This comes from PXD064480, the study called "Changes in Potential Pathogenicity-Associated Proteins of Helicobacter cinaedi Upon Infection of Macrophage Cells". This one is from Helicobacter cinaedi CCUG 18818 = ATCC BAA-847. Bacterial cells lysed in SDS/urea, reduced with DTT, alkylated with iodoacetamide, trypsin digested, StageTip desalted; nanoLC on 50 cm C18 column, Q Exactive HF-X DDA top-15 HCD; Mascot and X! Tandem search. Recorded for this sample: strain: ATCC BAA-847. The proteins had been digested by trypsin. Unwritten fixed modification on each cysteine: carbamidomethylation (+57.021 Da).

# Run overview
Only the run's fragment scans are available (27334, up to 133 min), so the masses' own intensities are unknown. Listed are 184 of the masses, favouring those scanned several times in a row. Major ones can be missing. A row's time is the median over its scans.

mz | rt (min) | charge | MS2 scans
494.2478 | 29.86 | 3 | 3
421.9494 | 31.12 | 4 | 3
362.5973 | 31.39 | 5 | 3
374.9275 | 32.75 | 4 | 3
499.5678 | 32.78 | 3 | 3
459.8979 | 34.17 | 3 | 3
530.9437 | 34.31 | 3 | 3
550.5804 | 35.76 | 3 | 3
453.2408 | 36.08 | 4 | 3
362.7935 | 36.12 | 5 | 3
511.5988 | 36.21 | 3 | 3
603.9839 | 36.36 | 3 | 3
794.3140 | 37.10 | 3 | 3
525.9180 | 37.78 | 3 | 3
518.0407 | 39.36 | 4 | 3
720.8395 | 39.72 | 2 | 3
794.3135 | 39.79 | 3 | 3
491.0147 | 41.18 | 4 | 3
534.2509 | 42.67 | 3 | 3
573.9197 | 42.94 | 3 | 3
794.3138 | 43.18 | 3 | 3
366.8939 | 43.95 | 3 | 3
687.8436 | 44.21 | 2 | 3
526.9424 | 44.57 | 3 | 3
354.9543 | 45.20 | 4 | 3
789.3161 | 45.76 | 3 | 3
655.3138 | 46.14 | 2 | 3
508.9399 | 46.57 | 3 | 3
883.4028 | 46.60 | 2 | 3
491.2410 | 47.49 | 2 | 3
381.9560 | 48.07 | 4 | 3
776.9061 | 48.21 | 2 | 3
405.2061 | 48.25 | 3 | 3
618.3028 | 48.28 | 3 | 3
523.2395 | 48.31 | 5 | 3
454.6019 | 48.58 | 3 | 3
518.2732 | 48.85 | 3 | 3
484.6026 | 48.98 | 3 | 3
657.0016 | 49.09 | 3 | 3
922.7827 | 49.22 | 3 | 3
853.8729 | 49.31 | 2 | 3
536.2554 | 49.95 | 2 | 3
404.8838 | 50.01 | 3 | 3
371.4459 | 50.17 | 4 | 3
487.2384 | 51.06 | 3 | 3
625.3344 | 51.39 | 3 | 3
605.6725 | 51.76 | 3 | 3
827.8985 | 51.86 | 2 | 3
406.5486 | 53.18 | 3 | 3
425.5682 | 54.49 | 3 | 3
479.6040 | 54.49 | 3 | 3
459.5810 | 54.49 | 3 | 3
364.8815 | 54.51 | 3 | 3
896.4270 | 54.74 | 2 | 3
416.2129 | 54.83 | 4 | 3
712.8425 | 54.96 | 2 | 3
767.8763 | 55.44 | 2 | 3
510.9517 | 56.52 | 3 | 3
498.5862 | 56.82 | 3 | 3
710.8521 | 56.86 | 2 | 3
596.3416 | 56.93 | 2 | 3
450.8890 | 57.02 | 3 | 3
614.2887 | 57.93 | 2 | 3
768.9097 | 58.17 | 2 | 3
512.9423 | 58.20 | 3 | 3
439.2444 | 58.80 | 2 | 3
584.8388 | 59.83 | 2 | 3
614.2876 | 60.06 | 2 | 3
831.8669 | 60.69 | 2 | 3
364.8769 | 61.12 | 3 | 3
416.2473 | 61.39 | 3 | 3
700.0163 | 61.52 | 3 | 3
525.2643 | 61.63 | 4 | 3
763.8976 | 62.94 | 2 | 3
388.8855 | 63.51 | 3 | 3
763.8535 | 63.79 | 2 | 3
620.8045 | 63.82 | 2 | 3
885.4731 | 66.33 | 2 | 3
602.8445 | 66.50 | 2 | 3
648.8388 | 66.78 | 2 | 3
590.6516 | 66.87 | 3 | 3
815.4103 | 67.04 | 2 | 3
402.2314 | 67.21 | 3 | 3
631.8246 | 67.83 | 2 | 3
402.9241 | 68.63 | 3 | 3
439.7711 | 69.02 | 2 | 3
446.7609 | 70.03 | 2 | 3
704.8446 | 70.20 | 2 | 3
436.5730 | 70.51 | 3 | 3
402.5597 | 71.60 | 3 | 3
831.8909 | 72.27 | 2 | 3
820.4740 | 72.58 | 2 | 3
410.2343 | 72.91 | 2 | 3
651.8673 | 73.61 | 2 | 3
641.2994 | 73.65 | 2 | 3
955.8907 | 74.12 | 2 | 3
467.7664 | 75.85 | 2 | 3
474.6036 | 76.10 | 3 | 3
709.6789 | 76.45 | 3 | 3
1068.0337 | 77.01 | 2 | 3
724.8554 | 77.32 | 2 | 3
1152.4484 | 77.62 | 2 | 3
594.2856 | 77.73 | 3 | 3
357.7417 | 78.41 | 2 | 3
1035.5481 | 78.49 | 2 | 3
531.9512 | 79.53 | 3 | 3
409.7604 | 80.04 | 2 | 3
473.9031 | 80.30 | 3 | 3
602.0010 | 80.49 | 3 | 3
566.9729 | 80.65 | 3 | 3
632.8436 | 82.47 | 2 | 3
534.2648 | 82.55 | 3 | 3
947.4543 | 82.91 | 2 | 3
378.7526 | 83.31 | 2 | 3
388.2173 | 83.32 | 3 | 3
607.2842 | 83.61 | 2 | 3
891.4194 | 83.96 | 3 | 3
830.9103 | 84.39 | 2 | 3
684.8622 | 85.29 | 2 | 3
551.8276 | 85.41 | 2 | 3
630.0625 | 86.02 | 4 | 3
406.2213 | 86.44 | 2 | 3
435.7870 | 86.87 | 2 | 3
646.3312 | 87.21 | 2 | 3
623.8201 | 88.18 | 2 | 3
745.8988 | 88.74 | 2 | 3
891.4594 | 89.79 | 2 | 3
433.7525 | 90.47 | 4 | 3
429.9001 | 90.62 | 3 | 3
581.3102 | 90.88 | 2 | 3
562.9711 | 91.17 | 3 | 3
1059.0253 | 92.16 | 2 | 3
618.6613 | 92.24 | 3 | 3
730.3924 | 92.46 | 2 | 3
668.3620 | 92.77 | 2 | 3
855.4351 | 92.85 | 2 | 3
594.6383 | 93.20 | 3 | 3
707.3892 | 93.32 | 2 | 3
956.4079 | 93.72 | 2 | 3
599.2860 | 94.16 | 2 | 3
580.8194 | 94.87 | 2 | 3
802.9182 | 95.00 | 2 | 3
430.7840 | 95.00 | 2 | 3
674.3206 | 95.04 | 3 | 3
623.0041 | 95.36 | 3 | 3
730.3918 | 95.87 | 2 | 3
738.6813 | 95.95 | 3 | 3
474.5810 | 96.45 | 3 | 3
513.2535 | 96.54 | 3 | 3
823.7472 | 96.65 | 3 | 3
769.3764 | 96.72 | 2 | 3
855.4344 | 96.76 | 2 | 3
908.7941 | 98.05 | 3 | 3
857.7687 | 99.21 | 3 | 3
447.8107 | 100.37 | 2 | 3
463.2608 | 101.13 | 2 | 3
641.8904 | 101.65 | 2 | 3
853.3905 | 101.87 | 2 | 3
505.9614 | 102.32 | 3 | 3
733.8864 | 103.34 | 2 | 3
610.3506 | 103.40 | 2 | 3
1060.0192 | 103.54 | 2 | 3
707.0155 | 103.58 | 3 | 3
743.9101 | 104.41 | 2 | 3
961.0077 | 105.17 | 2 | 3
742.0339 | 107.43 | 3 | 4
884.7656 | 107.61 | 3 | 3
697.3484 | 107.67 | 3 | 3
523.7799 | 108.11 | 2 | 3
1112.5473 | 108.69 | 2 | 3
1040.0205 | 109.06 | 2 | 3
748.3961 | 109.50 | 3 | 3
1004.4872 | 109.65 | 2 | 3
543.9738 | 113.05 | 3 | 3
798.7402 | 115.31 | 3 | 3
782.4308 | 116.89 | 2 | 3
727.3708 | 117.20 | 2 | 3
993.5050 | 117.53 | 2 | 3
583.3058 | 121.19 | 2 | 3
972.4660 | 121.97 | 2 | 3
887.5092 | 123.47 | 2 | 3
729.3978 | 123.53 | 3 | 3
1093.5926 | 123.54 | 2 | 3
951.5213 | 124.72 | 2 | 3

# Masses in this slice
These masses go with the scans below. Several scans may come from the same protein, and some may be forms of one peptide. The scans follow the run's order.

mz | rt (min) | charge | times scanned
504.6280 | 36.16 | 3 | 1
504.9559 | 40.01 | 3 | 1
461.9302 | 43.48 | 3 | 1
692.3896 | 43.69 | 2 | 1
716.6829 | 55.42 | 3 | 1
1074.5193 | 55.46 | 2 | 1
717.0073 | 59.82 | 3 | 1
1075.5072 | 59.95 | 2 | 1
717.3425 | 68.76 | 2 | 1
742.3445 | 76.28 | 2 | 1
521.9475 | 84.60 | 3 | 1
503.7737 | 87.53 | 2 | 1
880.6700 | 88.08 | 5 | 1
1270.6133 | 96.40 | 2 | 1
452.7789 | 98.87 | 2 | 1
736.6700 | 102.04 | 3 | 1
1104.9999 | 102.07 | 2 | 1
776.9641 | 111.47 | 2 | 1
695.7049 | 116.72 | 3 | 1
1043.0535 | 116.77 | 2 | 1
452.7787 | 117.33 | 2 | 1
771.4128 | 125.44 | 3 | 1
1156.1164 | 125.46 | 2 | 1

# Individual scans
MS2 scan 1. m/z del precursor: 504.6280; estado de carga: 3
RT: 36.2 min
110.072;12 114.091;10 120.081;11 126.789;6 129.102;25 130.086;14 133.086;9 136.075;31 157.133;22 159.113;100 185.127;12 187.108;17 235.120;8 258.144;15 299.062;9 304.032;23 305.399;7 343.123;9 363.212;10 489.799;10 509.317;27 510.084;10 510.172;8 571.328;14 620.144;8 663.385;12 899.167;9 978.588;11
What each peak is: 509.317 y4; 978.588 y8; 489.799 y8++; 571.328 y9++ +Y; 663.385 y11++ +AI; 187.108 b2 +SV; 258.144 b3 +A; 129.102 y1-H2O; 130.086 y1-NH3; 159.113 a2; 157.133 internal AI-CO; 185.127 internal AI; 235.120 internal PH; 363.212 internal KPH; 110.072 immonium H; 136.075 immonium Y
Peptide: SVAIYNNLKPHKK
Confidence in the match: highly likely, 90%
From: UDP-N-acetylmuramate--L-alanine ligase (murC, A0AAI8MPB9)

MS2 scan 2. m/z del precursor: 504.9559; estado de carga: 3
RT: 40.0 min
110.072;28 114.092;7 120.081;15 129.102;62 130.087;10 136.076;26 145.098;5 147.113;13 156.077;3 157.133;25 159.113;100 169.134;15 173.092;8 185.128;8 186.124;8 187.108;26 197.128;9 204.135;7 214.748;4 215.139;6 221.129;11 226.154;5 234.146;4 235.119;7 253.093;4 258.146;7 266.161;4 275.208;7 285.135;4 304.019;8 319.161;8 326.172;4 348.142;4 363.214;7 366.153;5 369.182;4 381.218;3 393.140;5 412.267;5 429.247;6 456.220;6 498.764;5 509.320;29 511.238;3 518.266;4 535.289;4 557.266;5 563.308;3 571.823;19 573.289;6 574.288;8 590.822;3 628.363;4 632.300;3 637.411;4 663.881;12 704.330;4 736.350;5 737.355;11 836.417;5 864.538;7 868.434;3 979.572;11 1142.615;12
Against scan 1, the neutral mass is about 0.98 Da heavier. The peaks in common include scan 1's b2, b3 and y4. Moved by the same mass, divided by the ion's charge: that scan's y8 to 979.572, y9++ to 571.823, y11++ to 663.881.
What each peak is: 147.113 y1 +K; 275.208 y2 +K; 412.267 y3 +H; 509.320 y4 +P; 637.411 y5 +K; 864.538 y7 +NL; 979.572 y8 +N[Deamidated]; 571.823 y9++ +Y; 628.363 y10++ +I; 663.881 y11++ +A; 187.108 b2 +SV; 258.146 b3 +A; 129.102 y1-H2O; 130.087 y1-NH3; 563.308 y9-NH3++; 632.300 b6-NH3; 159.113 a2; 157.133 internal AI-CO; 185.128 internal AI; 226.154 internal KP; 235.119 internal PH; 266.161 internal HK; 363.214 internal KPH; 393.140 internal YN[Deamidated]N; 110.072 immonium H; 136.076 immonium Y
Peptide: SVAIYN[Deamidated]NLKPHKK
Confidence in the match: highly likely, 95%
Other contenders: SVAIYNN[Deamidated]LKPHKK (less likely, 5%)
The peaks do not settle the modification site.
From: UDP-N-acetylmuramate--L-alanine ligase (murC, A0AAI8MPB9)

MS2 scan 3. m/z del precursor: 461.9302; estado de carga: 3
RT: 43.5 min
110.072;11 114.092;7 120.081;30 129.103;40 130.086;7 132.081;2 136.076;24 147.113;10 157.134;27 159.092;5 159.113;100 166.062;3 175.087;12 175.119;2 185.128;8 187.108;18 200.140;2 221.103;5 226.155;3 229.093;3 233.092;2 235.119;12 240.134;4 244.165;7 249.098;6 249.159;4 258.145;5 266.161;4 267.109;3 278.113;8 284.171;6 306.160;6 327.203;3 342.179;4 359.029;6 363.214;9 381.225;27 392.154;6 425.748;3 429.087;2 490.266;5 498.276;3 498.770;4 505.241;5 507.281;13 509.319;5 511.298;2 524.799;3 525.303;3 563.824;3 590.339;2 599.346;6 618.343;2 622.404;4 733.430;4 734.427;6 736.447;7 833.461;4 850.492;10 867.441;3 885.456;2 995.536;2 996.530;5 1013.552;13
Against scan 1, the neutral mass is about 128.09 Da lighter. Recurring here: that scan's b2 and b3. Shifted by that mass, divided by the ion's charge: that scan's y4 to 381.225 (y3 here), y8 to 850.492 (y7 here), y8++ to 425.748 (y7++ here), y9++ to 507.281 (y8++ here), y11++ to 599.346 (y10++ here).
What each peak is: 147.113 y1 +K; 284.171 y2 +H; 381.225 y3 +P; 509.319 y4 +K; 622.404 y5 +L; 736.447 y6 +N; 850.492 y7 +N; 425.748 y7++; 1013.552 y8 +Y; 507.281 y8++; 563.824 y9++ +I; 599.346 y10++ +A; 187.108 b2 +SV; 258.145 b3 +A; 129.103 y1-H2O; 130.086 y1-NH3; 266.161 y2-H2O; 363.214 y3-H2O; 833.461 y7-NH3; 996.530 y8-NH3; 498.770 y8-NH3++; 240.134 b3-H2O; 159.113 a2; 157.134 internal AI-CO; 185.128 internal AI; 226.155 internal KP; 229.093 internal NN; 235.119 internal PH; 278.113 internal YN; 342.179 internal NNL; 392.154 internal YNN; 505.241 internal IYNN; 110.072 immonium H; 136.076 immonium Y
Peptide: SVAIYNNLKPHK
Confidence in the match: almost certain, 99%
From: UDP-N-acetylmuramate--L-alanine ligase (murC, A0AAI8MPB9)

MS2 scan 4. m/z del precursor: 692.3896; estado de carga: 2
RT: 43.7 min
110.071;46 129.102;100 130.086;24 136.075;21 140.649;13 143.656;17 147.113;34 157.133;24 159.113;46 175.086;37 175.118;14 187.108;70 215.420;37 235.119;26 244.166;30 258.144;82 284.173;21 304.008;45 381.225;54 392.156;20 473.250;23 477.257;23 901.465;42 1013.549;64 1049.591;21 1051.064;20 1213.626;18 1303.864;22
The same neutral mass as scan 3, at another charge and at about the same time. Recurring here: scan 3's b2, b3, y1, y2, y3 and y8.
What each peak is: 147.113 y1 +K; 284.173 y2 +H; 381.225 y3 +P; 1013.549 y8; 187.108 b2 +SV; 258.144 b3 +A; 129.102 y1-H2O; 130.086 y1-NH3; 159.113 a2; 235.119 internal PH; 392.156 internal YNN; 110.071 immonium H; 136.075 immonium Y
Peptide: SVAIYNNLKPHK
Confidence in the match: almost certain, 99%
From: UDP-N-acetylmuramate--L-alanine ligase (murC, A0AAI8MPB9)

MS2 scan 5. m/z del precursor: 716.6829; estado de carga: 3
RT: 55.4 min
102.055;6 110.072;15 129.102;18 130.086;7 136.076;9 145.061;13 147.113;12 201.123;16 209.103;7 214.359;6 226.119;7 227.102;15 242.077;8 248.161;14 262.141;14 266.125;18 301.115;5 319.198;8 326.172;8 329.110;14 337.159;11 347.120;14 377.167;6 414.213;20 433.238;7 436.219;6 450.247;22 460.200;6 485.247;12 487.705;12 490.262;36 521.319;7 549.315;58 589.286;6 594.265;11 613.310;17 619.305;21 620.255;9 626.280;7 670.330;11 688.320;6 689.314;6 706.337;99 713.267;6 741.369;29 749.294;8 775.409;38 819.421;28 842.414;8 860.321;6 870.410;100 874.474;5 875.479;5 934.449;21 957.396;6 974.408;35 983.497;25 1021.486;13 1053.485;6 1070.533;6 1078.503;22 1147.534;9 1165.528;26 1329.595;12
What each peak is: 147.113 y1 +K; 248.161 y2 +T; 319.198 y3 +A; 433.238 y4 +N; 490.262 y5 +G; 619.305 y6 +E; 706.337 y7 +S; 819.421 y8 +I; 934.449 y9 +D; 1021.486 y10 +S; 1078.503 y11 +G; 1165.528 y12 +S; 414.213 b3 +YLH; 485.247 b4 +A; 613.310 b5 +Q; 670.330 b6 +G; 741.369 b7 +A; 870.410 b8 +E; 983.497 b9 +I; 1070.533 b10 +S; 129.102 y1-H2O; 130.086 y1-NH3; 689.314 y7-NH3; 1147.534 y12-H2O; 842.414 a8; 145.061 internal SG; 201.123 internal IS; 209.103 internal HA; 301.115 internal EGN; 337.159 internal HAQ; 347.120 internal SGSD; 450.247 internal LHAQ; 102.055 immonium E; 110.072 immonium H; 136.076 immonium Y
Peptide: YLHAQGAEISGSDISEGNATK
Confidence in the match: highly likely, 90%
From: UDP-N-acetylmuramate--L-alanine ligase (murC, A0AAI8MPB9)

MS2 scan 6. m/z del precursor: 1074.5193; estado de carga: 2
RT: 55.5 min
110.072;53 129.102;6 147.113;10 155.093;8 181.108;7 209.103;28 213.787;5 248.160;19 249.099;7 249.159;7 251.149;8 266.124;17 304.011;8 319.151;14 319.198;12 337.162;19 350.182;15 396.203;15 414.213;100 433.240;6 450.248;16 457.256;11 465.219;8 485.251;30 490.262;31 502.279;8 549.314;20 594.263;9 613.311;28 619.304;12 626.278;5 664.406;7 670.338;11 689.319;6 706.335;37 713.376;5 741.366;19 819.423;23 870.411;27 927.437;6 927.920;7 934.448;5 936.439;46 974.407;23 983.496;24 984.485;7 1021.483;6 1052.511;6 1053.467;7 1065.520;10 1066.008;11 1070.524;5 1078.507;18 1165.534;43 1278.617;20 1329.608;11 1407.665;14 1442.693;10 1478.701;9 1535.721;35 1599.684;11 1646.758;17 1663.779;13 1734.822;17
The same neutral mass as scan 5, at another charge and at about the same time. Shared peaks include that scan's y5, y6, y7, y8, y9, y10, y11 and y12.
What each peak is: 147.113 y1 +K; 248.160 y2 +T; 319.198 y3 +A; 433.240 y4 +N; 490.262 y5 +G; 619.304 y6 +E; 706.335 y7 +S; 819.423 y8 +I; 934.448 y9 +D; 1021.483 y10 +S; 1078.507 y11 +G; 1165.534 y12 +S; 1278.617 y13 +I; 1407.665 y14 +E; 1478.701 y15 +A; 1535.721 y16 +G; 1663.779 y17 +Q; 1734.822 y18 +A; 936.439 y19++ +H; 414.213 b3 +YLH; 485.251 b4 +A; 613.311 b5 +Q; 670.338 b6 +G; 741.366 b7 +A; 870.411 b8 +E; 983.496 b9 +I; 1070.524 b10 +S; 1329.608 b13 +GSD; 1442.693 b14 +I; 129.102 y1-H2O; 1646.758 y17-NH3; 927.437 y19-H2O++; 927.920 y19-NH3++; 396.203 b3-H2O; 1052.511 b10-H2O; 249.159 a2; 457.256 a4; 713.376 a7; 1065.520 p-H2O++; 1066.008 p-NH3++; 181.108 internal HA-CO; 209.103 internal HA; 251.149 internal LH; 337.162 internal HAQ; 450.248 internal LHAQ; 110.072 immonium H
Peptide: YLHAQGAEISGSDISEGNATK
Confidence in the match: almost certain, 99%
From: UDP-N-acetylmuramate--L-alanine ligase (murC, A0AAI8MPB9)

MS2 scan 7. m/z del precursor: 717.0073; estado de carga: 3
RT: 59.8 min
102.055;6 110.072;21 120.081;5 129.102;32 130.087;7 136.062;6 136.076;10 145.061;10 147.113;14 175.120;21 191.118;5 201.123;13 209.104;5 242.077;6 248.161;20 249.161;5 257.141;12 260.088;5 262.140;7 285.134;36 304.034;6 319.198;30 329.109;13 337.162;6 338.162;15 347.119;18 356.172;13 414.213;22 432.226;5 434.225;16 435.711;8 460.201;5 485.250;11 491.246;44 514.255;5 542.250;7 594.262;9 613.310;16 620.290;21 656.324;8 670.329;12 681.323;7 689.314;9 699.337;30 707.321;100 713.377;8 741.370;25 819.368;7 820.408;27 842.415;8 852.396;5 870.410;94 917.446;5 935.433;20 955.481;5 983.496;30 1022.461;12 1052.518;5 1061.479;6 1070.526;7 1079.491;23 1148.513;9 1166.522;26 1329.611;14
Compared with scan 5, this peptide measures about 0.97 Da heavier. Shared peaks include scan 5's b6, b7, b8, b9, b10, y1, y2 and y3. Shifted by that mass: scan 5's y5 to 491.246, y6 to 620.290, y7 to 707.321, y8 to 820.408, y9 to 935.433.
What each peak is: 147.113 y1 +K; 248.161 y2 +T; 319.198 y3 +A; 434.225 y4 +N[Deamidated]; 491.246 y5 +G; 620.290 y6 +E; 707.321 y7 +S; 820.408 y8 +I; 935.433 y9 +D; 1022.461 y10 +S; 1079.491 y11 +G; 1166.522 y12 +S; 414.213 b3 +YLH; 485.250 b4 +A; 613.310 b5 +Q; 670.329 b6 +G; 741.370 b7 +A; 870.410 b8 +E; 435.711 b8++; 983.496 b9 +I; 1070.526 b10 +S; 1329.611 b13 +GSD; 129.102 y1-H2O; 130.087 y1-NH3; 209.104 y4-NH3++; 689.314 y7-H2O; 1061.479 y11-H2O; 1148.513 y12-H2O; 852.396 b8-H2O; 1052.518 b10-H2O; 249.161 a2; 713.377 a7; 842.415 a8; 145.061 internal SG; 201.123 internal IS; 242.077 internal GSD-H2O; 260.088 internal GSD; 337.162 internal HAQ; 347.119 internal SGSD; 102.055 immonium E; 110.072 immonium H; 136.076 immonium Y
Peptide: YLHAQGAEISGSDISEGN[Deamidated]ATK
Confidence in the match: almost certain, 98%
From: UDP-N-acetylmuramate--L-alanine ligase (murC, A0AAI8MPB9)

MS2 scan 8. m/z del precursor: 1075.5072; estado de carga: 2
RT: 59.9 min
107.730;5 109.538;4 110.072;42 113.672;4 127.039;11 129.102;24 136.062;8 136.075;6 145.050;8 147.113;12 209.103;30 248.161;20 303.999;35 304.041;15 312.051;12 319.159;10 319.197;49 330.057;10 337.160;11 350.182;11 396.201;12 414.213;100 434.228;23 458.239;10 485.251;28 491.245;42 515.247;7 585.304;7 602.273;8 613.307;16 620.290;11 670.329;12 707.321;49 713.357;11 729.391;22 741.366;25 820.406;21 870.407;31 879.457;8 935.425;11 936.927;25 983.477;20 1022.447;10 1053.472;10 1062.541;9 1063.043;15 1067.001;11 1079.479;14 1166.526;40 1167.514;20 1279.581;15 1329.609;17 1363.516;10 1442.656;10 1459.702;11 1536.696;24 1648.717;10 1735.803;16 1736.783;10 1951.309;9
What each peak is: 147.113 y1 +K; 248.161 y2 +T; 319.197 y3 +A; 434.228 y4 +N[Deamidated]; 491.245 y5 +G; 620.290 y6 +E; 707.321 y7 +S; 820.406 y8 +I; 935.425 y9 +D; 1022.447 y10 +S; 1079.479 y11 +G; 1166.526 y12 +S; 1279.581 y13 +I; 1536.696 y16 +GAE; 1735.803 y18 +AQ; 936.927 y19++ +H; 414.213 b3 +YLH; 485.251 b4 +A; 613.307 b5 +Q; 670.329 b6 +G; 741.366 b7 +A; 870.407 b8 +E; 983.477 b9 +I; 1329.609 b13; 129.102 y1-H2O; 602.273 y6-H2O; 396.201 b3-H2O; 209.103 internal HA; 337.160 internal HAQ; 110.072 immonium H; 136.075 immonium Y
Peptide: YLHAQGAEISGSDISEGN[Deamidated]ATK at M+1
Confidence in the match: highly likely, 90%
From: UDP-N-acetylmuramate--L-alanine ligase (murC, A0AAI8MPB9)

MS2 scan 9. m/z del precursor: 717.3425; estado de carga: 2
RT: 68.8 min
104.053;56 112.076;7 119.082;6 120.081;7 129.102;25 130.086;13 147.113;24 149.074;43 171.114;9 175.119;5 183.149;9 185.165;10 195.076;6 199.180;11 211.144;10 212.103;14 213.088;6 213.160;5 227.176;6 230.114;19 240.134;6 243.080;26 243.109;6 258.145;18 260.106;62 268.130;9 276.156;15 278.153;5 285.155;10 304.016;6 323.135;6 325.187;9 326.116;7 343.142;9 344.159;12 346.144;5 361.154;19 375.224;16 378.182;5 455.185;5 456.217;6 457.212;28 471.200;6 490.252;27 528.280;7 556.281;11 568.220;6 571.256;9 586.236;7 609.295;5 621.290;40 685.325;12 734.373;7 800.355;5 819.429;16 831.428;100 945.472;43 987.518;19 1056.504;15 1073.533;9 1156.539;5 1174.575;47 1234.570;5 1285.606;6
What each peak is: 147.113 y1 +K; 276.156 y2 +E; 375.224 y3 +V; 490.252 y4 +D; 621.290 y5 +M; 734.373 y6 +I; 831.428 y7 +P; 945.472 y8 +N; 1073.533 y9 +Q; 1174.575 y10 +T; 260.106 b2 +MQ; 361.154 b3 +T; 129.102 y1-H2O; 130.086 y1-NH3; 258.145 y2-H2O; 1056.504 y9-NH3; 1285.606 y11-NH3; 243.080 b2-NH3; 343.142 b3-H2O; 471.200 b4-H2O; 183.149 internal PI-CO; 211.144 internal PI; 212.103 internal NP; 230.114 internal QT; 243.109 internal QN; 325.187 internal NPI; 344.159 internal TQN; 346.144 internal MDV; 457.212 internal PIMD; 556.281 internal PIMDV; 685.325 internal PIMDVE; 104.053 immonium M
Peptide: MQTQNPIMDVEK
Confidence in the match: almost certain, 99%
From: 3-hydroxyacyl-[acyl-carrier-protein] dehydratase FabZ (fabZ, A0AAI8MQE6)

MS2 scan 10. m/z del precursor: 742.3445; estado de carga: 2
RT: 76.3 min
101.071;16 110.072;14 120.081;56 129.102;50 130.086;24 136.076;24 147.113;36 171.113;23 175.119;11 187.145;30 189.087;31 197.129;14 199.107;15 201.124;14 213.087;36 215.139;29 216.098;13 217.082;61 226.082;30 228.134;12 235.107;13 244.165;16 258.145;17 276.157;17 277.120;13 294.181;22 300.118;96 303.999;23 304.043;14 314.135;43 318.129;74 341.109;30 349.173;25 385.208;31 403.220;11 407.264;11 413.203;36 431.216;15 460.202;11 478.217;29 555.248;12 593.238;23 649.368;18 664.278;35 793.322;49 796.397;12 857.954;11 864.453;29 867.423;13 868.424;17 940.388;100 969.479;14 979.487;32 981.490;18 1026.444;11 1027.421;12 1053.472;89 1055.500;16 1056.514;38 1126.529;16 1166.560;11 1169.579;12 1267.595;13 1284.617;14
What each peak is: 147.113 y1 +K; 349.173 y3 +SD; 478.217 y4 +E; 593.238 y5 +D; 664.278 y6 +A; 793.322 y7 +E; 940.388 y8 +F; 1053.472 y9 +I; 1166.560 y10 +I; 1267.595 y11 +T; 217.082 b2 +SE; 318.129 b3 +T; 431.216 b4 +I; 129.102 y1-H2O; 130.086 y1-NH3; 460.202 y4-H2O; 300.118 b3-H2O; 413.203 b4-H2O; 189.087 a2; 403.220 a4; 187.145 internal TI-CO; 197.129 internal TI-H2O; 215.139 internal TI; 277.120 internal FE; 120.081 immonium F
Peptide: SETIIFEADESDK
Confidence in the match: almost certain, 99%
From: UDP-N-acetylmuramate--L-alanine ligase (murC, A0AAI8MPB9)

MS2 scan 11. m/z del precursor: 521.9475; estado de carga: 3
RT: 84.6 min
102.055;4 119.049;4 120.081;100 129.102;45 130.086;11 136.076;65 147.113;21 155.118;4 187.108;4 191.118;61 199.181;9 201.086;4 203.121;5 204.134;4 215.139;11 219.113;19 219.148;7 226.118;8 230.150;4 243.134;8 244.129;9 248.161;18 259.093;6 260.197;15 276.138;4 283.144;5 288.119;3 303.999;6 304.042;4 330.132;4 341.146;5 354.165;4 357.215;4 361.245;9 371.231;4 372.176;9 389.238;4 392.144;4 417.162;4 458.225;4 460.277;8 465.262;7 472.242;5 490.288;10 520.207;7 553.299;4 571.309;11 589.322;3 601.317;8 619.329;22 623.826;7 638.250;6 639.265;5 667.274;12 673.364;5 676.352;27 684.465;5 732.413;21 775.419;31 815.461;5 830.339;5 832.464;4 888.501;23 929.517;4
What each peak is: 147.113 y1 +K; 260.197 y2 +L; 389.238 y3 +E; 460.277 y4 +A; 589.322 y5 +E; 676.352 y6 +S; 775.419 y7 +V; 888.501 y8 +L; 623.826 y11++ +DDK; 673.364 y12++ +V; 219.113 b2 +AF; 129.102 y1-H2O; 130.086 y1-NH3; 371.231 y3-H2O; 571.309 y5-H2O; 191.118 a2; 187.108 internal VS; 201.086 internal EA; 215.139 internal EL-CO; 243.134 internal EL; 244.129 internal DK; 288.119 internal SEA; 330.132 internal VDD; 357.215 internal DKL; 417.162 internal SEAE; 458.225 internal VDDK; 472.242 internal DDKL; 102.055 immonium E; 120.081 immonium F
Peptide: AFVDDKLVSEAELK
Confidence in the match: almost certain, 99%
From: 3-hydroxyacyl-[acyl-carrier-protein] dehydratase FabZ (fabZ, A0AAI8MQE6)
Likely also present: M[Oxidation]KEDFYLEELTK [z=3] - 248.161 y2; 276.138 b2; 361.245 y3; 490.288 y4; 520.207 b4; 619.329 y5; 667.274 b5; 732.413 y6; 830.339 b6

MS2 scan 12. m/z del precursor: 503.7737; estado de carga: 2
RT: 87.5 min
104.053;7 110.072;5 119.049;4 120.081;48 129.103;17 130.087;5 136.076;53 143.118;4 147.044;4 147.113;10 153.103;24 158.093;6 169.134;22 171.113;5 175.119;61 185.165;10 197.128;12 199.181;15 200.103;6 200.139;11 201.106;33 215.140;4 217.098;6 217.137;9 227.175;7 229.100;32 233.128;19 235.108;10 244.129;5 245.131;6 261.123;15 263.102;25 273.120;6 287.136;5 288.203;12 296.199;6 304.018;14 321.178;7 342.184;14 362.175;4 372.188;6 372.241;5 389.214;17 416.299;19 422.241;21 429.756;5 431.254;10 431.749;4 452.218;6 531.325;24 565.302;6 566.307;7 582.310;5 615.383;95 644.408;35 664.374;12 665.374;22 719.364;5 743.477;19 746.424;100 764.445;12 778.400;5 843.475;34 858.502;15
What each peak is: 175.119 y1 +R; 389.214 y3 +VD; 615.383 y5 +LL; 746.424 y6 +M; 843.475 y7 +P; 422.241 y7++; 261.123 b2 +YP; 158.093 y1-NH3; 273.120 y2-NH3; 372.188 y3-NH3; 233.128 a2; 199.181 internal LL-CO; 201.106 internal PM-CO; 217.137 internal ML-CO; 227.175 internal LL; 229.100 internal PM; 245.131 internal ML; 342.184 internal PML; 104.053 immonium M; 136.076 immonium Y
Peptide: YPMLLVDR
Confidence in the match: almost certain, 99%
From: 3-hydroxyacyl-[acyl-carrier-protein] dehydratase FabZ (fabZ, A0AAI8MQE6)

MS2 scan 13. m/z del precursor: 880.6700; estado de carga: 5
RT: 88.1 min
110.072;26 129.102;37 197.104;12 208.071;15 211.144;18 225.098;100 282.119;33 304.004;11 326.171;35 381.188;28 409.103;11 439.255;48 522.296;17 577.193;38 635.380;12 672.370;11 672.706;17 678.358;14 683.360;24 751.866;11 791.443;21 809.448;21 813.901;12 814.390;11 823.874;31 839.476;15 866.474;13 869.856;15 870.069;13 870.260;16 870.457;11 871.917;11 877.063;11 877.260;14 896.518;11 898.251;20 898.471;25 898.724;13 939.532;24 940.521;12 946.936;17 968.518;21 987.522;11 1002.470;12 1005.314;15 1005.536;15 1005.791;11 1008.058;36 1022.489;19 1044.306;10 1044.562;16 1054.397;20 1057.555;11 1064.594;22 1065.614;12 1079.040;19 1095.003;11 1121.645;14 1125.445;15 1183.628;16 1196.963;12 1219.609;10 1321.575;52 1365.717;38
What each peak is: 839.476 y7; 968.518 y8 +E; 1365.717 y12; 683.360 y12++; 939.532 y17++; 1008.058 y18++ +H; 672.370 y18+++; 1064.594 y19++ +I; 866.474 y23+++; 1196.963 y32+++; 225.098 b2 +SH; 282.119 b3 +G; 381.188 b4 +V; 809.448 b8; 751.866 b14++; 1022.489 b19++; 1079.040 b20++ +L; 129.102 y1-H2O; 678.358 b7-H2O; 791.443 b8-H2O; 197.104 a2; 211.144 internal IP; 110.072 immonium H; 672.706 y18+++ isotope
Peptide: SHGVTITIPHNANCIANQDLIIHSAIIKPSNVEVQEAHKK at M+2
Confidence in the match: highly likely, 90%
From: UDP-N-acetylmuramate--L-alanine ligase (murC, A0AAI8MPB9)

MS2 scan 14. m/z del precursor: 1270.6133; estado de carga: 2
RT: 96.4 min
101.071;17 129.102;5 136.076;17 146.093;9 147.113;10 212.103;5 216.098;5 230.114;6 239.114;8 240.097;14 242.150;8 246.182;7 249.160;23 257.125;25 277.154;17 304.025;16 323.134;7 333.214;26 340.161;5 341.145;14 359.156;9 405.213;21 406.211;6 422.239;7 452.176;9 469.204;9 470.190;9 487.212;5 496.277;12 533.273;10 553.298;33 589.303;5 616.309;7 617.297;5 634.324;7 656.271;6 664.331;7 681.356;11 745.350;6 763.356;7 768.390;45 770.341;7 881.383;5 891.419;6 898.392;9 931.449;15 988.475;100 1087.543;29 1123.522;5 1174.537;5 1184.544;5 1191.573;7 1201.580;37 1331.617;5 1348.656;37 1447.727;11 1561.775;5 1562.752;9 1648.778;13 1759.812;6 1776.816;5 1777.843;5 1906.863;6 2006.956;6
What each peak is: -
Peptide: none found

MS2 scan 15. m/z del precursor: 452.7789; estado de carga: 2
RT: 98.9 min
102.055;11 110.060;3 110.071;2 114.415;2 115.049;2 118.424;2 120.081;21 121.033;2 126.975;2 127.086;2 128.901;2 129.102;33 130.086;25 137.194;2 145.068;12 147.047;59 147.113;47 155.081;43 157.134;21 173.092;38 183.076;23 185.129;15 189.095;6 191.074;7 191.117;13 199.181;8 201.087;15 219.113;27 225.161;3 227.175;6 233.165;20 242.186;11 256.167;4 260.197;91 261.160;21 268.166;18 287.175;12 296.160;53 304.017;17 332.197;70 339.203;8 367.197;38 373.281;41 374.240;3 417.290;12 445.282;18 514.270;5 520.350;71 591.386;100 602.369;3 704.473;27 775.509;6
What each peak is: 147.113 y1 +K; 260.197 y2 +L; 373.281 y3 +I; 520.350 y4 +F; 591.386 y5 +A; 704.473 y6 +L; 775.509 y7 +A; 201.087 b2 +EA; 129.102 y1-H2O; 130.086 y1-NH3; 242.186 y2-H2O; 183.076 b2-H2O; 296.160 b3-H2O; 367.197 b4-H2O; 514.270 b5-H2O; 102.055 a1; 173.092 a2; 157.134 internal AL-CO; 185.129 internal AL; 191.117 internal AF-CO; 199.181 internal IL-CO; 219.113 internal AF; 227.175 internal IL; 233.165 internal FI-CO; 256.167 internal ALA; 261.160 internal FI; 332.197 internal LAF; 445.282 internal LAFI; 120.081 immonium F
Peptide: EALAFILK
Confidence in the match: almost certain, 99%
From: UDP-N-acetylmuramate--L-alanine ligase (murC, A0AAI8MPB9)

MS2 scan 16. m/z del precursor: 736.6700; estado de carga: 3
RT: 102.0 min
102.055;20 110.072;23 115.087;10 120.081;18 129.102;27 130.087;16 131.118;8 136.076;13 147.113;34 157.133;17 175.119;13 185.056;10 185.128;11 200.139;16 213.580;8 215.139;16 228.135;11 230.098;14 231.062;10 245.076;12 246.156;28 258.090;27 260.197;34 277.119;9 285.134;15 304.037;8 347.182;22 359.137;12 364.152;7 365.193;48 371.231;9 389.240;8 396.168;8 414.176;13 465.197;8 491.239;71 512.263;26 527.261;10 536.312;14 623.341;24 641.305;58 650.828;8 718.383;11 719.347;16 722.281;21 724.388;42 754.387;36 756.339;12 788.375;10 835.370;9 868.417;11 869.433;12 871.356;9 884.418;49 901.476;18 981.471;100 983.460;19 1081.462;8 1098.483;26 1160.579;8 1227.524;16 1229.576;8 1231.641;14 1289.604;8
What each peak is: 147.113 y1 +K; 260.197 y2 +L; 389.240 y3 +E; 536.312 y4 +F; 623.341 y5 +S; 724.388 y6 +T; 884.418 y7 +C; 981.471 y8 +P; 491.239 y8++; 228.135 b2 +NI; 365.193 b3 +H; 512.263 b4 +F; 641.305 b5 +E; 754.387 b6 +L; 983.460 b8 +ND; 1098.483 b9 +D; 1227.524 b10 +E; 129.102 y1-H2O; 130.087 y1-NH3; 371.231 y3-H2O; 347.182 b3-H2O; 1081.462 b9-NH3; 200.139 a2; 231.062 internal DD; 245.076 internal DE; 258.090 internal PC; 277.119 internal FE; 285.134 internal HF; 359.137 internal PCT; 364.152 internal SFE; 396.168 internal HFE-H2O; 414.176 internal HFE; 465.197 internal TSFE; 527.261 internal IHFE; 722.281 internal PCTSFE; 102.055 immonium E; 110.072 immonium H; 120.081 immonium F
Peptide: NIHFELNDDEPCTSFELK
Confidence in the match: almost certain, 99%
From: UDP-N-acetylmuramate--L-alanine ligase (murC, A0AAI8MPB9)

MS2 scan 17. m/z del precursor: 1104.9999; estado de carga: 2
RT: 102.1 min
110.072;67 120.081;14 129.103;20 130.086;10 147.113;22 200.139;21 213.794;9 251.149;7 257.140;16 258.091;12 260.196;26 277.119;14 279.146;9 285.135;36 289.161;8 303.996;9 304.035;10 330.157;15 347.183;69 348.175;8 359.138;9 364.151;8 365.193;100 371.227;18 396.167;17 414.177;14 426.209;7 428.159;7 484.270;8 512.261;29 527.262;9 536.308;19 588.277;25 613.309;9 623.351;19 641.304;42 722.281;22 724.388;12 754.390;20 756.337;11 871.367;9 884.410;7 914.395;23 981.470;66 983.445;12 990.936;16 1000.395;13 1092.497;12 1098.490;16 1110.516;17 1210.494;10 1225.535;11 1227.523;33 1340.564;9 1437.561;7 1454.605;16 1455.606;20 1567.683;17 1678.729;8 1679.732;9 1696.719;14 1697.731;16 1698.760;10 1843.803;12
What each peak is: 147.113 y1 +K; 260.196 y2 +L; 536.308 y4 +FE; 724.388 y6 +TS; 884.410 y7 +C; 981.470 y8 +P; 1110.516 y9 +E; 1225.535 y10 +D; 1340.564 y11 +D; 1454.605 y12 +N; 1567.683 y13 +L; 1696.719 y14 +E; 1843.803 y15 +F; 990.936 y16++ +H; 365.193 b3 +NIH; 512.261 b4 +F; 641.304 b5 +E; 754.390 b6 +L; 983.445 b8 +ND; 1098.490 b9 +D; 1227.523 b10 +E; 129.103 y1-H2O; 130.086 y1-NH3; 371.227 y3-H2O; 1092.497 y9-H2O; 1678.729 y14-H2O; 347.183 b3-H2O; 1210.494 b10-NH3; 200.139 a2; 613.309 a5; 251.149 internal IH; 257.140 internal HF-CO; 258.091 internal PC; 277.119 internal FE; 285.135 internal HF; 359.138 internal PCT; 364.151 internal SFE; 396.167 internal HFE-H2O; 414.177 internal HFE; 527.262 internal IHFE; 722.281 internal PCTSFE; 110.072 immonium H; 120.081 immonium F; 1455.606 y12 isotope; 1679.732 y14-H2O isotope; 1697.731 y14 isotope
Peptide: NIHFELNDDEPCTSFELK at M+1
Confidence in the match: almost certain, 99%
From: UDP-N-acetylmuramate--L-alanine ligase (murC, A0AAI8MPB9)

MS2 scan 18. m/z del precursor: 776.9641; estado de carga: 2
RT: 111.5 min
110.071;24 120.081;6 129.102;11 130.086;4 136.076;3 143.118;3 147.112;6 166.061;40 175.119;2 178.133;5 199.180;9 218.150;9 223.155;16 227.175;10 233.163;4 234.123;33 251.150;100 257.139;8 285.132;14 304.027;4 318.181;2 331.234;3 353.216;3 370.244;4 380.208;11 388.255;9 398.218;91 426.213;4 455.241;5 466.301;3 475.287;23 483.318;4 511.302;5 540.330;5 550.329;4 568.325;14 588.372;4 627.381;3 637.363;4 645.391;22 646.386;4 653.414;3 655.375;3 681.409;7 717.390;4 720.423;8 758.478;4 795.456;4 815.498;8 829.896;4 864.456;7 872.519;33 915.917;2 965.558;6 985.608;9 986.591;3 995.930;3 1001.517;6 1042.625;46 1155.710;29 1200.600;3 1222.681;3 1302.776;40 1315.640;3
What each peak is: 147.112 y1 +K; 218.150 y2 +A; 331.234 y3 +L; 388.255 y4 +G; 475.287 y5 +S; 588.372 y6 +I; 645.391 y7 +G; 758.478 y8 +I; 815.498 y9 +G; 872.519 y10 +G; 985.608 y11 +I; 1042.625 y12 +G; 1155.710 y13 +I; 1302.776 y14 +F; 720.423 y15++ +H; 251.150 b2 +IH; 398.218 b3 +F; 511.302 b4 +I; 568.325 b5 +G; 681.409 b6 +I; 795.456 b8 +GG; 965.558 b10 +IG; 129.102 y1-H2O; 130.086 y1-NH3; 370.244 y4-H2O; 627.381 y7-H2O; 380.208 b3-H2O; 223.155 a2; 540.330 a5; 653.414 a6; 257.139 internal HF-CO; 285.132 internal HF; 318.181 internal FIG; 455.241 internal HFIG; 110.071 immonium H; 120.081 immonium F
Peptide: IHFIGIGGIGISGLAK
Confidence in the match: almost certain, 99%
From: UDP-N-acetylmuramate--L-alanine ligase (murC, A0AAI8MPB9)

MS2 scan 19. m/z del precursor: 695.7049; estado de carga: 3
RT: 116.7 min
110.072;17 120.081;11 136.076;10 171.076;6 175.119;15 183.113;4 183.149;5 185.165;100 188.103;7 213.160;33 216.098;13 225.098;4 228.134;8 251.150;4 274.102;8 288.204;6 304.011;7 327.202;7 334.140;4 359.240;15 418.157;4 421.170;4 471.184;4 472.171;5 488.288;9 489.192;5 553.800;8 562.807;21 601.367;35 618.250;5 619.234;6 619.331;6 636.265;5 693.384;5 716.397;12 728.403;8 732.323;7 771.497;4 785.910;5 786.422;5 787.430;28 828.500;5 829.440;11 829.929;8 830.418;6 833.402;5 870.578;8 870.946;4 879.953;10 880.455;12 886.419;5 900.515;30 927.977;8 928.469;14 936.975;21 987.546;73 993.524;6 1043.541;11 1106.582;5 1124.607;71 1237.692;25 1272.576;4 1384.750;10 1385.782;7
What each peak is: 175.119 y1 +R; 288.204 y2 +I; 359.240 y3 +A; 488.288 y4 +E; 601.367 y5 +I; 716.397 y6 +D; 787.430 y7 +A; 900.515 y8 +L; 987.546 y9 +S; 1124.607 y10 +H; 562.807 y10++; 1237.692 y11 +L; 1384.750 y12 +F; 728.403 y13++ +A; 785.910 y14++ +D; 879.953 y16++ +TS; 936.975 y17++ +N; 993.524 y18++ +L; 213.160 b2 +VL; 327.202 b3 +N; 553.800 y10-H2O++; 870.946 y16-H2O++; 927.977 y17-H2O++; 928.469 y17-NH3++; 185.165 a2; 188.103 internal NT-CO; 216.098 internal NT; 225.098 internal HS; 228.134 internal LN; 251.150 internal LH; 274.102 internal SDA; 334.140 internal DAF; 418.157 internal NTSD; 421.170 internal SDAF; 110.072 immonium H; 120.081 immonium F; 880.455 y16++ isotope
Peptide: VLNTSDAFLHSLADIEAIR
Confidence in the match: almost certain, 99%
From: UDP-N-acetylmuramate--L-alanine ligase (murC, A0AAI8MPB9)

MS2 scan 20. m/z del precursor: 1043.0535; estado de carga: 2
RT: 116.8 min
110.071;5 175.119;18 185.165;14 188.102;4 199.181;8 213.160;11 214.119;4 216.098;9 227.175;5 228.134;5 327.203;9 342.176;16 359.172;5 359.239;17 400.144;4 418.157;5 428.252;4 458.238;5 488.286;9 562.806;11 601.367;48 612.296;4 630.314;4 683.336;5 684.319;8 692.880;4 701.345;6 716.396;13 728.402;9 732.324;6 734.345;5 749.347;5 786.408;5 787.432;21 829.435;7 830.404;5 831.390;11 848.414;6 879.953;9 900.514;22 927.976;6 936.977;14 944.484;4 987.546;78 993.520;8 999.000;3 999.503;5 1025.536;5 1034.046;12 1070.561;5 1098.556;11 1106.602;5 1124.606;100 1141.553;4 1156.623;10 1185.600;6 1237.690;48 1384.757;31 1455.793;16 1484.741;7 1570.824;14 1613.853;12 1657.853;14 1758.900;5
Same neutral mass as scan 19, in a different charge state and at about the same time. Recurring here: that scan's y10, y10++, y11, y12, y13++, y16++, y17++ and y18++.
What each peak is: 175.119 y1 +R; 359.239 y3 +AI; 488.286 y4 +E; 601.367 y5 +I; 716.396 y6 +D; 787.432 y7 +A; 900.514 y8 +L; 987.546 y9 +S; 1124.606 y10 +H; 562.806 y10++; 1237.690 y11 +L; 1384.757 y12 +F; 692.880 y12++; 1455.793 y13 +A; 728.402 y13++; 1570.824 y14 +D; 1657.853 y15 +S; 829.435 y15++; 1758.900 y16 +T; 879.953 y16++; 936.977 y17++ +N; 993.520 y18++ +L; 213.160 b2 +VL; 327.203 b3 +N; 428.252 b4 +T; 630.314 b6 +SD; 701.345 b7 +A; 848.414 b8 +F; 1098.556 b10 +LH; 1185.600 b11 +S; 1484.741 b14 +LAD; 1106.602 y10-H2O; 927.976 y17-H2O++; 612.296 b6-H2O; 683.336 b7-H2O; 684.319 b7-NH3; 830.404 b8-H2O; 831.390 b8-NH3; 185.165 a2; 1070.561 a10; 1034.046 p-H2O++; 188.102 internal NT-CO; 216.098 internal NT; 228.134 internal LN; 418.157 internal NTSD; 110.071 immonium H
Peptide: VLNTSDAFLHSLADIEAIR
Confidence in the match: almost certain, 99%
From: UDP-N-acetylmuramate--L-alanine ligase (murC, A0AAI8MPB9)

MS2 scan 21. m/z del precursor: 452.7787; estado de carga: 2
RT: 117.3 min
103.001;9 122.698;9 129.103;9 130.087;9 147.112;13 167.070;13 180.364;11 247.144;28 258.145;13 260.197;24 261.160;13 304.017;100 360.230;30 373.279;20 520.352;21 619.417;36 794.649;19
The same precursor as scan 15, but 18 min later. Recurring here: scan 15's y1, y2, y3 and y4.
What each peak is: 147.112 y1 +K; 260.197 y2 +L; 373.279 y3 +I; 520.352 y4 +F; 129.103 y1-H2O; 130.087 y1-NH3
Peptide: EALAFILK
Confidence in the match: almost certain, 99%
From: UDP-N-acetylmuramate--L-alanine ligase (murC, A0AAI8MPB9)

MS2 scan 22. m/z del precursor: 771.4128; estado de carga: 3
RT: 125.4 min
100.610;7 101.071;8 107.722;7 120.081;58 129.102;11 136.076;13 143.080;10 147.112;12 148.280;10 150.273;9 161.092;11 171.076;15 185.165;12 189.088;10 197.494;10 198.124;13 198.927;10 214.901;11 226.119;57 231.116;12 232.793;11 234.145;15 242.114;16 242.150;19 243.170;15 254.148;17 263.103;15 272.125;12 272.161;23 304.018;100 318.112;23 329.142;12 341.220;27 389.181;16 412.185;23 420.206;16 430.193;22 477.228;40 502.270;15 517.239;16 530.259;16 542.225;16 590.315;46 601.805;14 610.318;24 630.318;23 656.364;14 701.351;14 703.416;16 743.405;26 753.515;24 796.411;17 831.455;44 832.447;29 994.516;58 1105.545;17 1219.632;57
What each peak is: 147.112 y1 +K; 234.145 y2 +S; 420.206 y4 +AD; 477.228 y5 +G; 590.315 y6 +I; 831.455 y9 +GAI; 994.516 y10 +Y; 1219.632 y12 +PQ; 610.318 y12++; 189.088 b2 +ST; 832.447 b9; 129.102 y1-H2O; 1105.545 y11-NH3; 601.805 y12-NH3++; 171.076 b2-H2O; 272.125 b3-H2O; 430.193 b5-H2O; 656.364 b7-H2O; 743.405 b8-H2O; 161.092 a2; 198.124 internal PQ-CO; 226.119 internal PQ; 242.150 internal GAI; 254.148 internal SAI-H2O; 272.161 internal SAI; 389.181 internal PQY; 517.239 internal PQYGA; 101.071 immonium Q; 120.081 immonium F; 136.076 immonium Y
Peptide: STTSAILSAIFPQYGAIIGADSK at M+1
Confidence in the match: highly likely, 90%
From: UDP-N-acetylmuramate--L-alanine ligase (murC, A0AAI8MPB9)

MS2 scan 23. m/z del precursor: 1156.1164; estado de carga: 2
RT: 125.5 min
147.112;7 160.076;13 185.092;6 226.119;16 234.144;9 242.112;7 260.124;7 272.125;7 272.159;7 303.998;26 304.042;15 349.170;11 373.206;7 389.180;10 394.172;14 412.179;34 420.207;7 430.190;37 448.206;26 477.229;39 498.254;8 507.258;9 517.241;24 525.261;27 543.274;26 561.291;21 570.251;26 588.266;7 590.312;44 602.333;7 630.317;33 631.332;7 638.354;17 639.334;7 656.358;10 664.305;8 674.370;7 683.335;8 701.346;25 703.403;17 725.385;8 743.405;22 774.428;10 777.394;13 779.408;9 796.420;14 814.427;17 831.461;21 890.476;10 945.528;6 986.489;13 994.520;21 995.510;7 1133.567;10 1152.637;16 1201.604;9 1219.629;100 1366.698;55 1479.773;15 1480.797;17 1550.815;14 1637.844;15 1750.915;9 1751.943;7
What each peak is: 147.112 y1 +K; 234.144 y2 +S; 349.170 y3 +D; 420.207 y4 +A; 477.229 y5 +G; 590.312 y6 +I; 703.403 y7 +I; 774.428 y8 +A; 831.461 y9 +G; 994.520 y10 +Y; 1219.629 y12 +PQ; 1366.698 y13 +F; 1479.773 y14 +I; 1550.815 y15 +A; 1637.844 y16 +S; 1750.915 y17 +L; 448.206 b5; 561.291 b6 +I; 674.370 b7 +L; 945.528 b10 +SAI; 1201.604 y12-H2O; 272.125 b3-H2O; 430.190 b5-H2O; 543.274 b6-H2O; 656.358 b7-H2O; 814.427 b9-H2O; 226.119 internal PQ; 242.112 internal TSA-H2O; 260.124 internal TSA; 272.159 internal SAI; 373.206 internal TSAI; 389.180 internal PQY; 517.241 internal PQYGA
Peptide: STTSAILSAIFPQYGAIIGADSK
Confidence in the match: almost certain, 99%
From: UDP-N-acetylmuramate--L-alanine ligase (murC, A0AAI8MPB9)

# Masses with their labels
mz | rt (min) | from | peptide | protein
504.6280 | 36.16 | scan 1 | SVAIYNNLKPHKK | murC
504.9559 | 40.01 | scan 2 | SVAIYN[Deamidated]NLKPHKK (site uncertain) | murC
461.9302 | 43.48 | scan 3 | SVAIYNNLKPHK | murC
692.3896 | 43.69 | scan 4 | SVAIYNNLKPHK | murC
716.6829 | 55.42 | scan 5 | YLHAQGAEISGSDISEGNATK | murC
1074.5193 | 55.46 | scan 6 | YLHAQGAEISGSDISEGNATK | murC
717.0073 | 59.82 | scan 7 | YLHAQGAEISGSDISEGN[Deamidated]ATK | murC
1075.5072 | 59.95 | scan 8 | YLHAQGAEISGSDISEGN[Deamidated]ATK at M+1 | murC
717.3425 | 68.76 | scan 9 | MQTQNPIMDVEK | fabZ
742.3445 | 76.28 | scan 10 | SETIIFEADESDK | murC
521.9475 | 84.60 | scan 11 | AFVDDKLVSEAELK | fabZ
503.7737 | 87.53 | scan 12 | YPMLLVDR | fabZ
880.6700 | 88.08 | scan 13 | SHGVTITIPHNANCIANQDLIIHSAIIKPSNVEVQEAHKK at M+2 | murC
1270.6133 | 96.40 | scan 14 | no label | -
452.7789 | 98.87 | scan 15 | EALAFILK | murC
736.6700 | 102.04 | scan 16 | NIHFELNDDEPCTSFELK | murC
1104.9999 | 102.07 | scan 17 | NIHFELNDDEPCTSFELK at M+1 | murC
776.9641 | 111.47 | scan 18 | IHFIGIGGIGISGLAK | murC
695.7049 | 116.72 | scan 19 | VLNTSDAFLHSLADIEAIR | murC
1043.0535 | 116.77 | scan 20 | VLNTSDAFLHSLADIEAIR | murC
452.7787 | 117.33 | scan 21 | EALAFILK | murC
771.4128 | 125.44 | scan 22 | STTSAILSAIFPQYGAIIGADSK at M+1 | murC
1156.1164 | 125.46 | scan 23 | STTSAILSAIFPQYGAIIGADSK | murC

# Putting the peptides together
- Scans 1, 2, 3, 4, 5, 6, 7, 8, 10, 13, 15, 16, 17, 18, 19, 20, 21, 22 and 23: 10 peptides of UDP-N-acetylmuramate--L-alanine ligase (murC, A0AAI8MPB9). These scans cover residues 3-39, 43-82, 91-98, 112-134, 145-157, 202-220, 229-246 and 324-336 of its 439 residues.
- Scans 9, 11 and 12: 3 peptides of 3-hydroxyacyl-[acyl-carrier-protein] dehydratase FabZ (fabZ, A0AAI8MQE6). These scans cover residues 1-12, 21-28 and 142-155 of its 163 residues.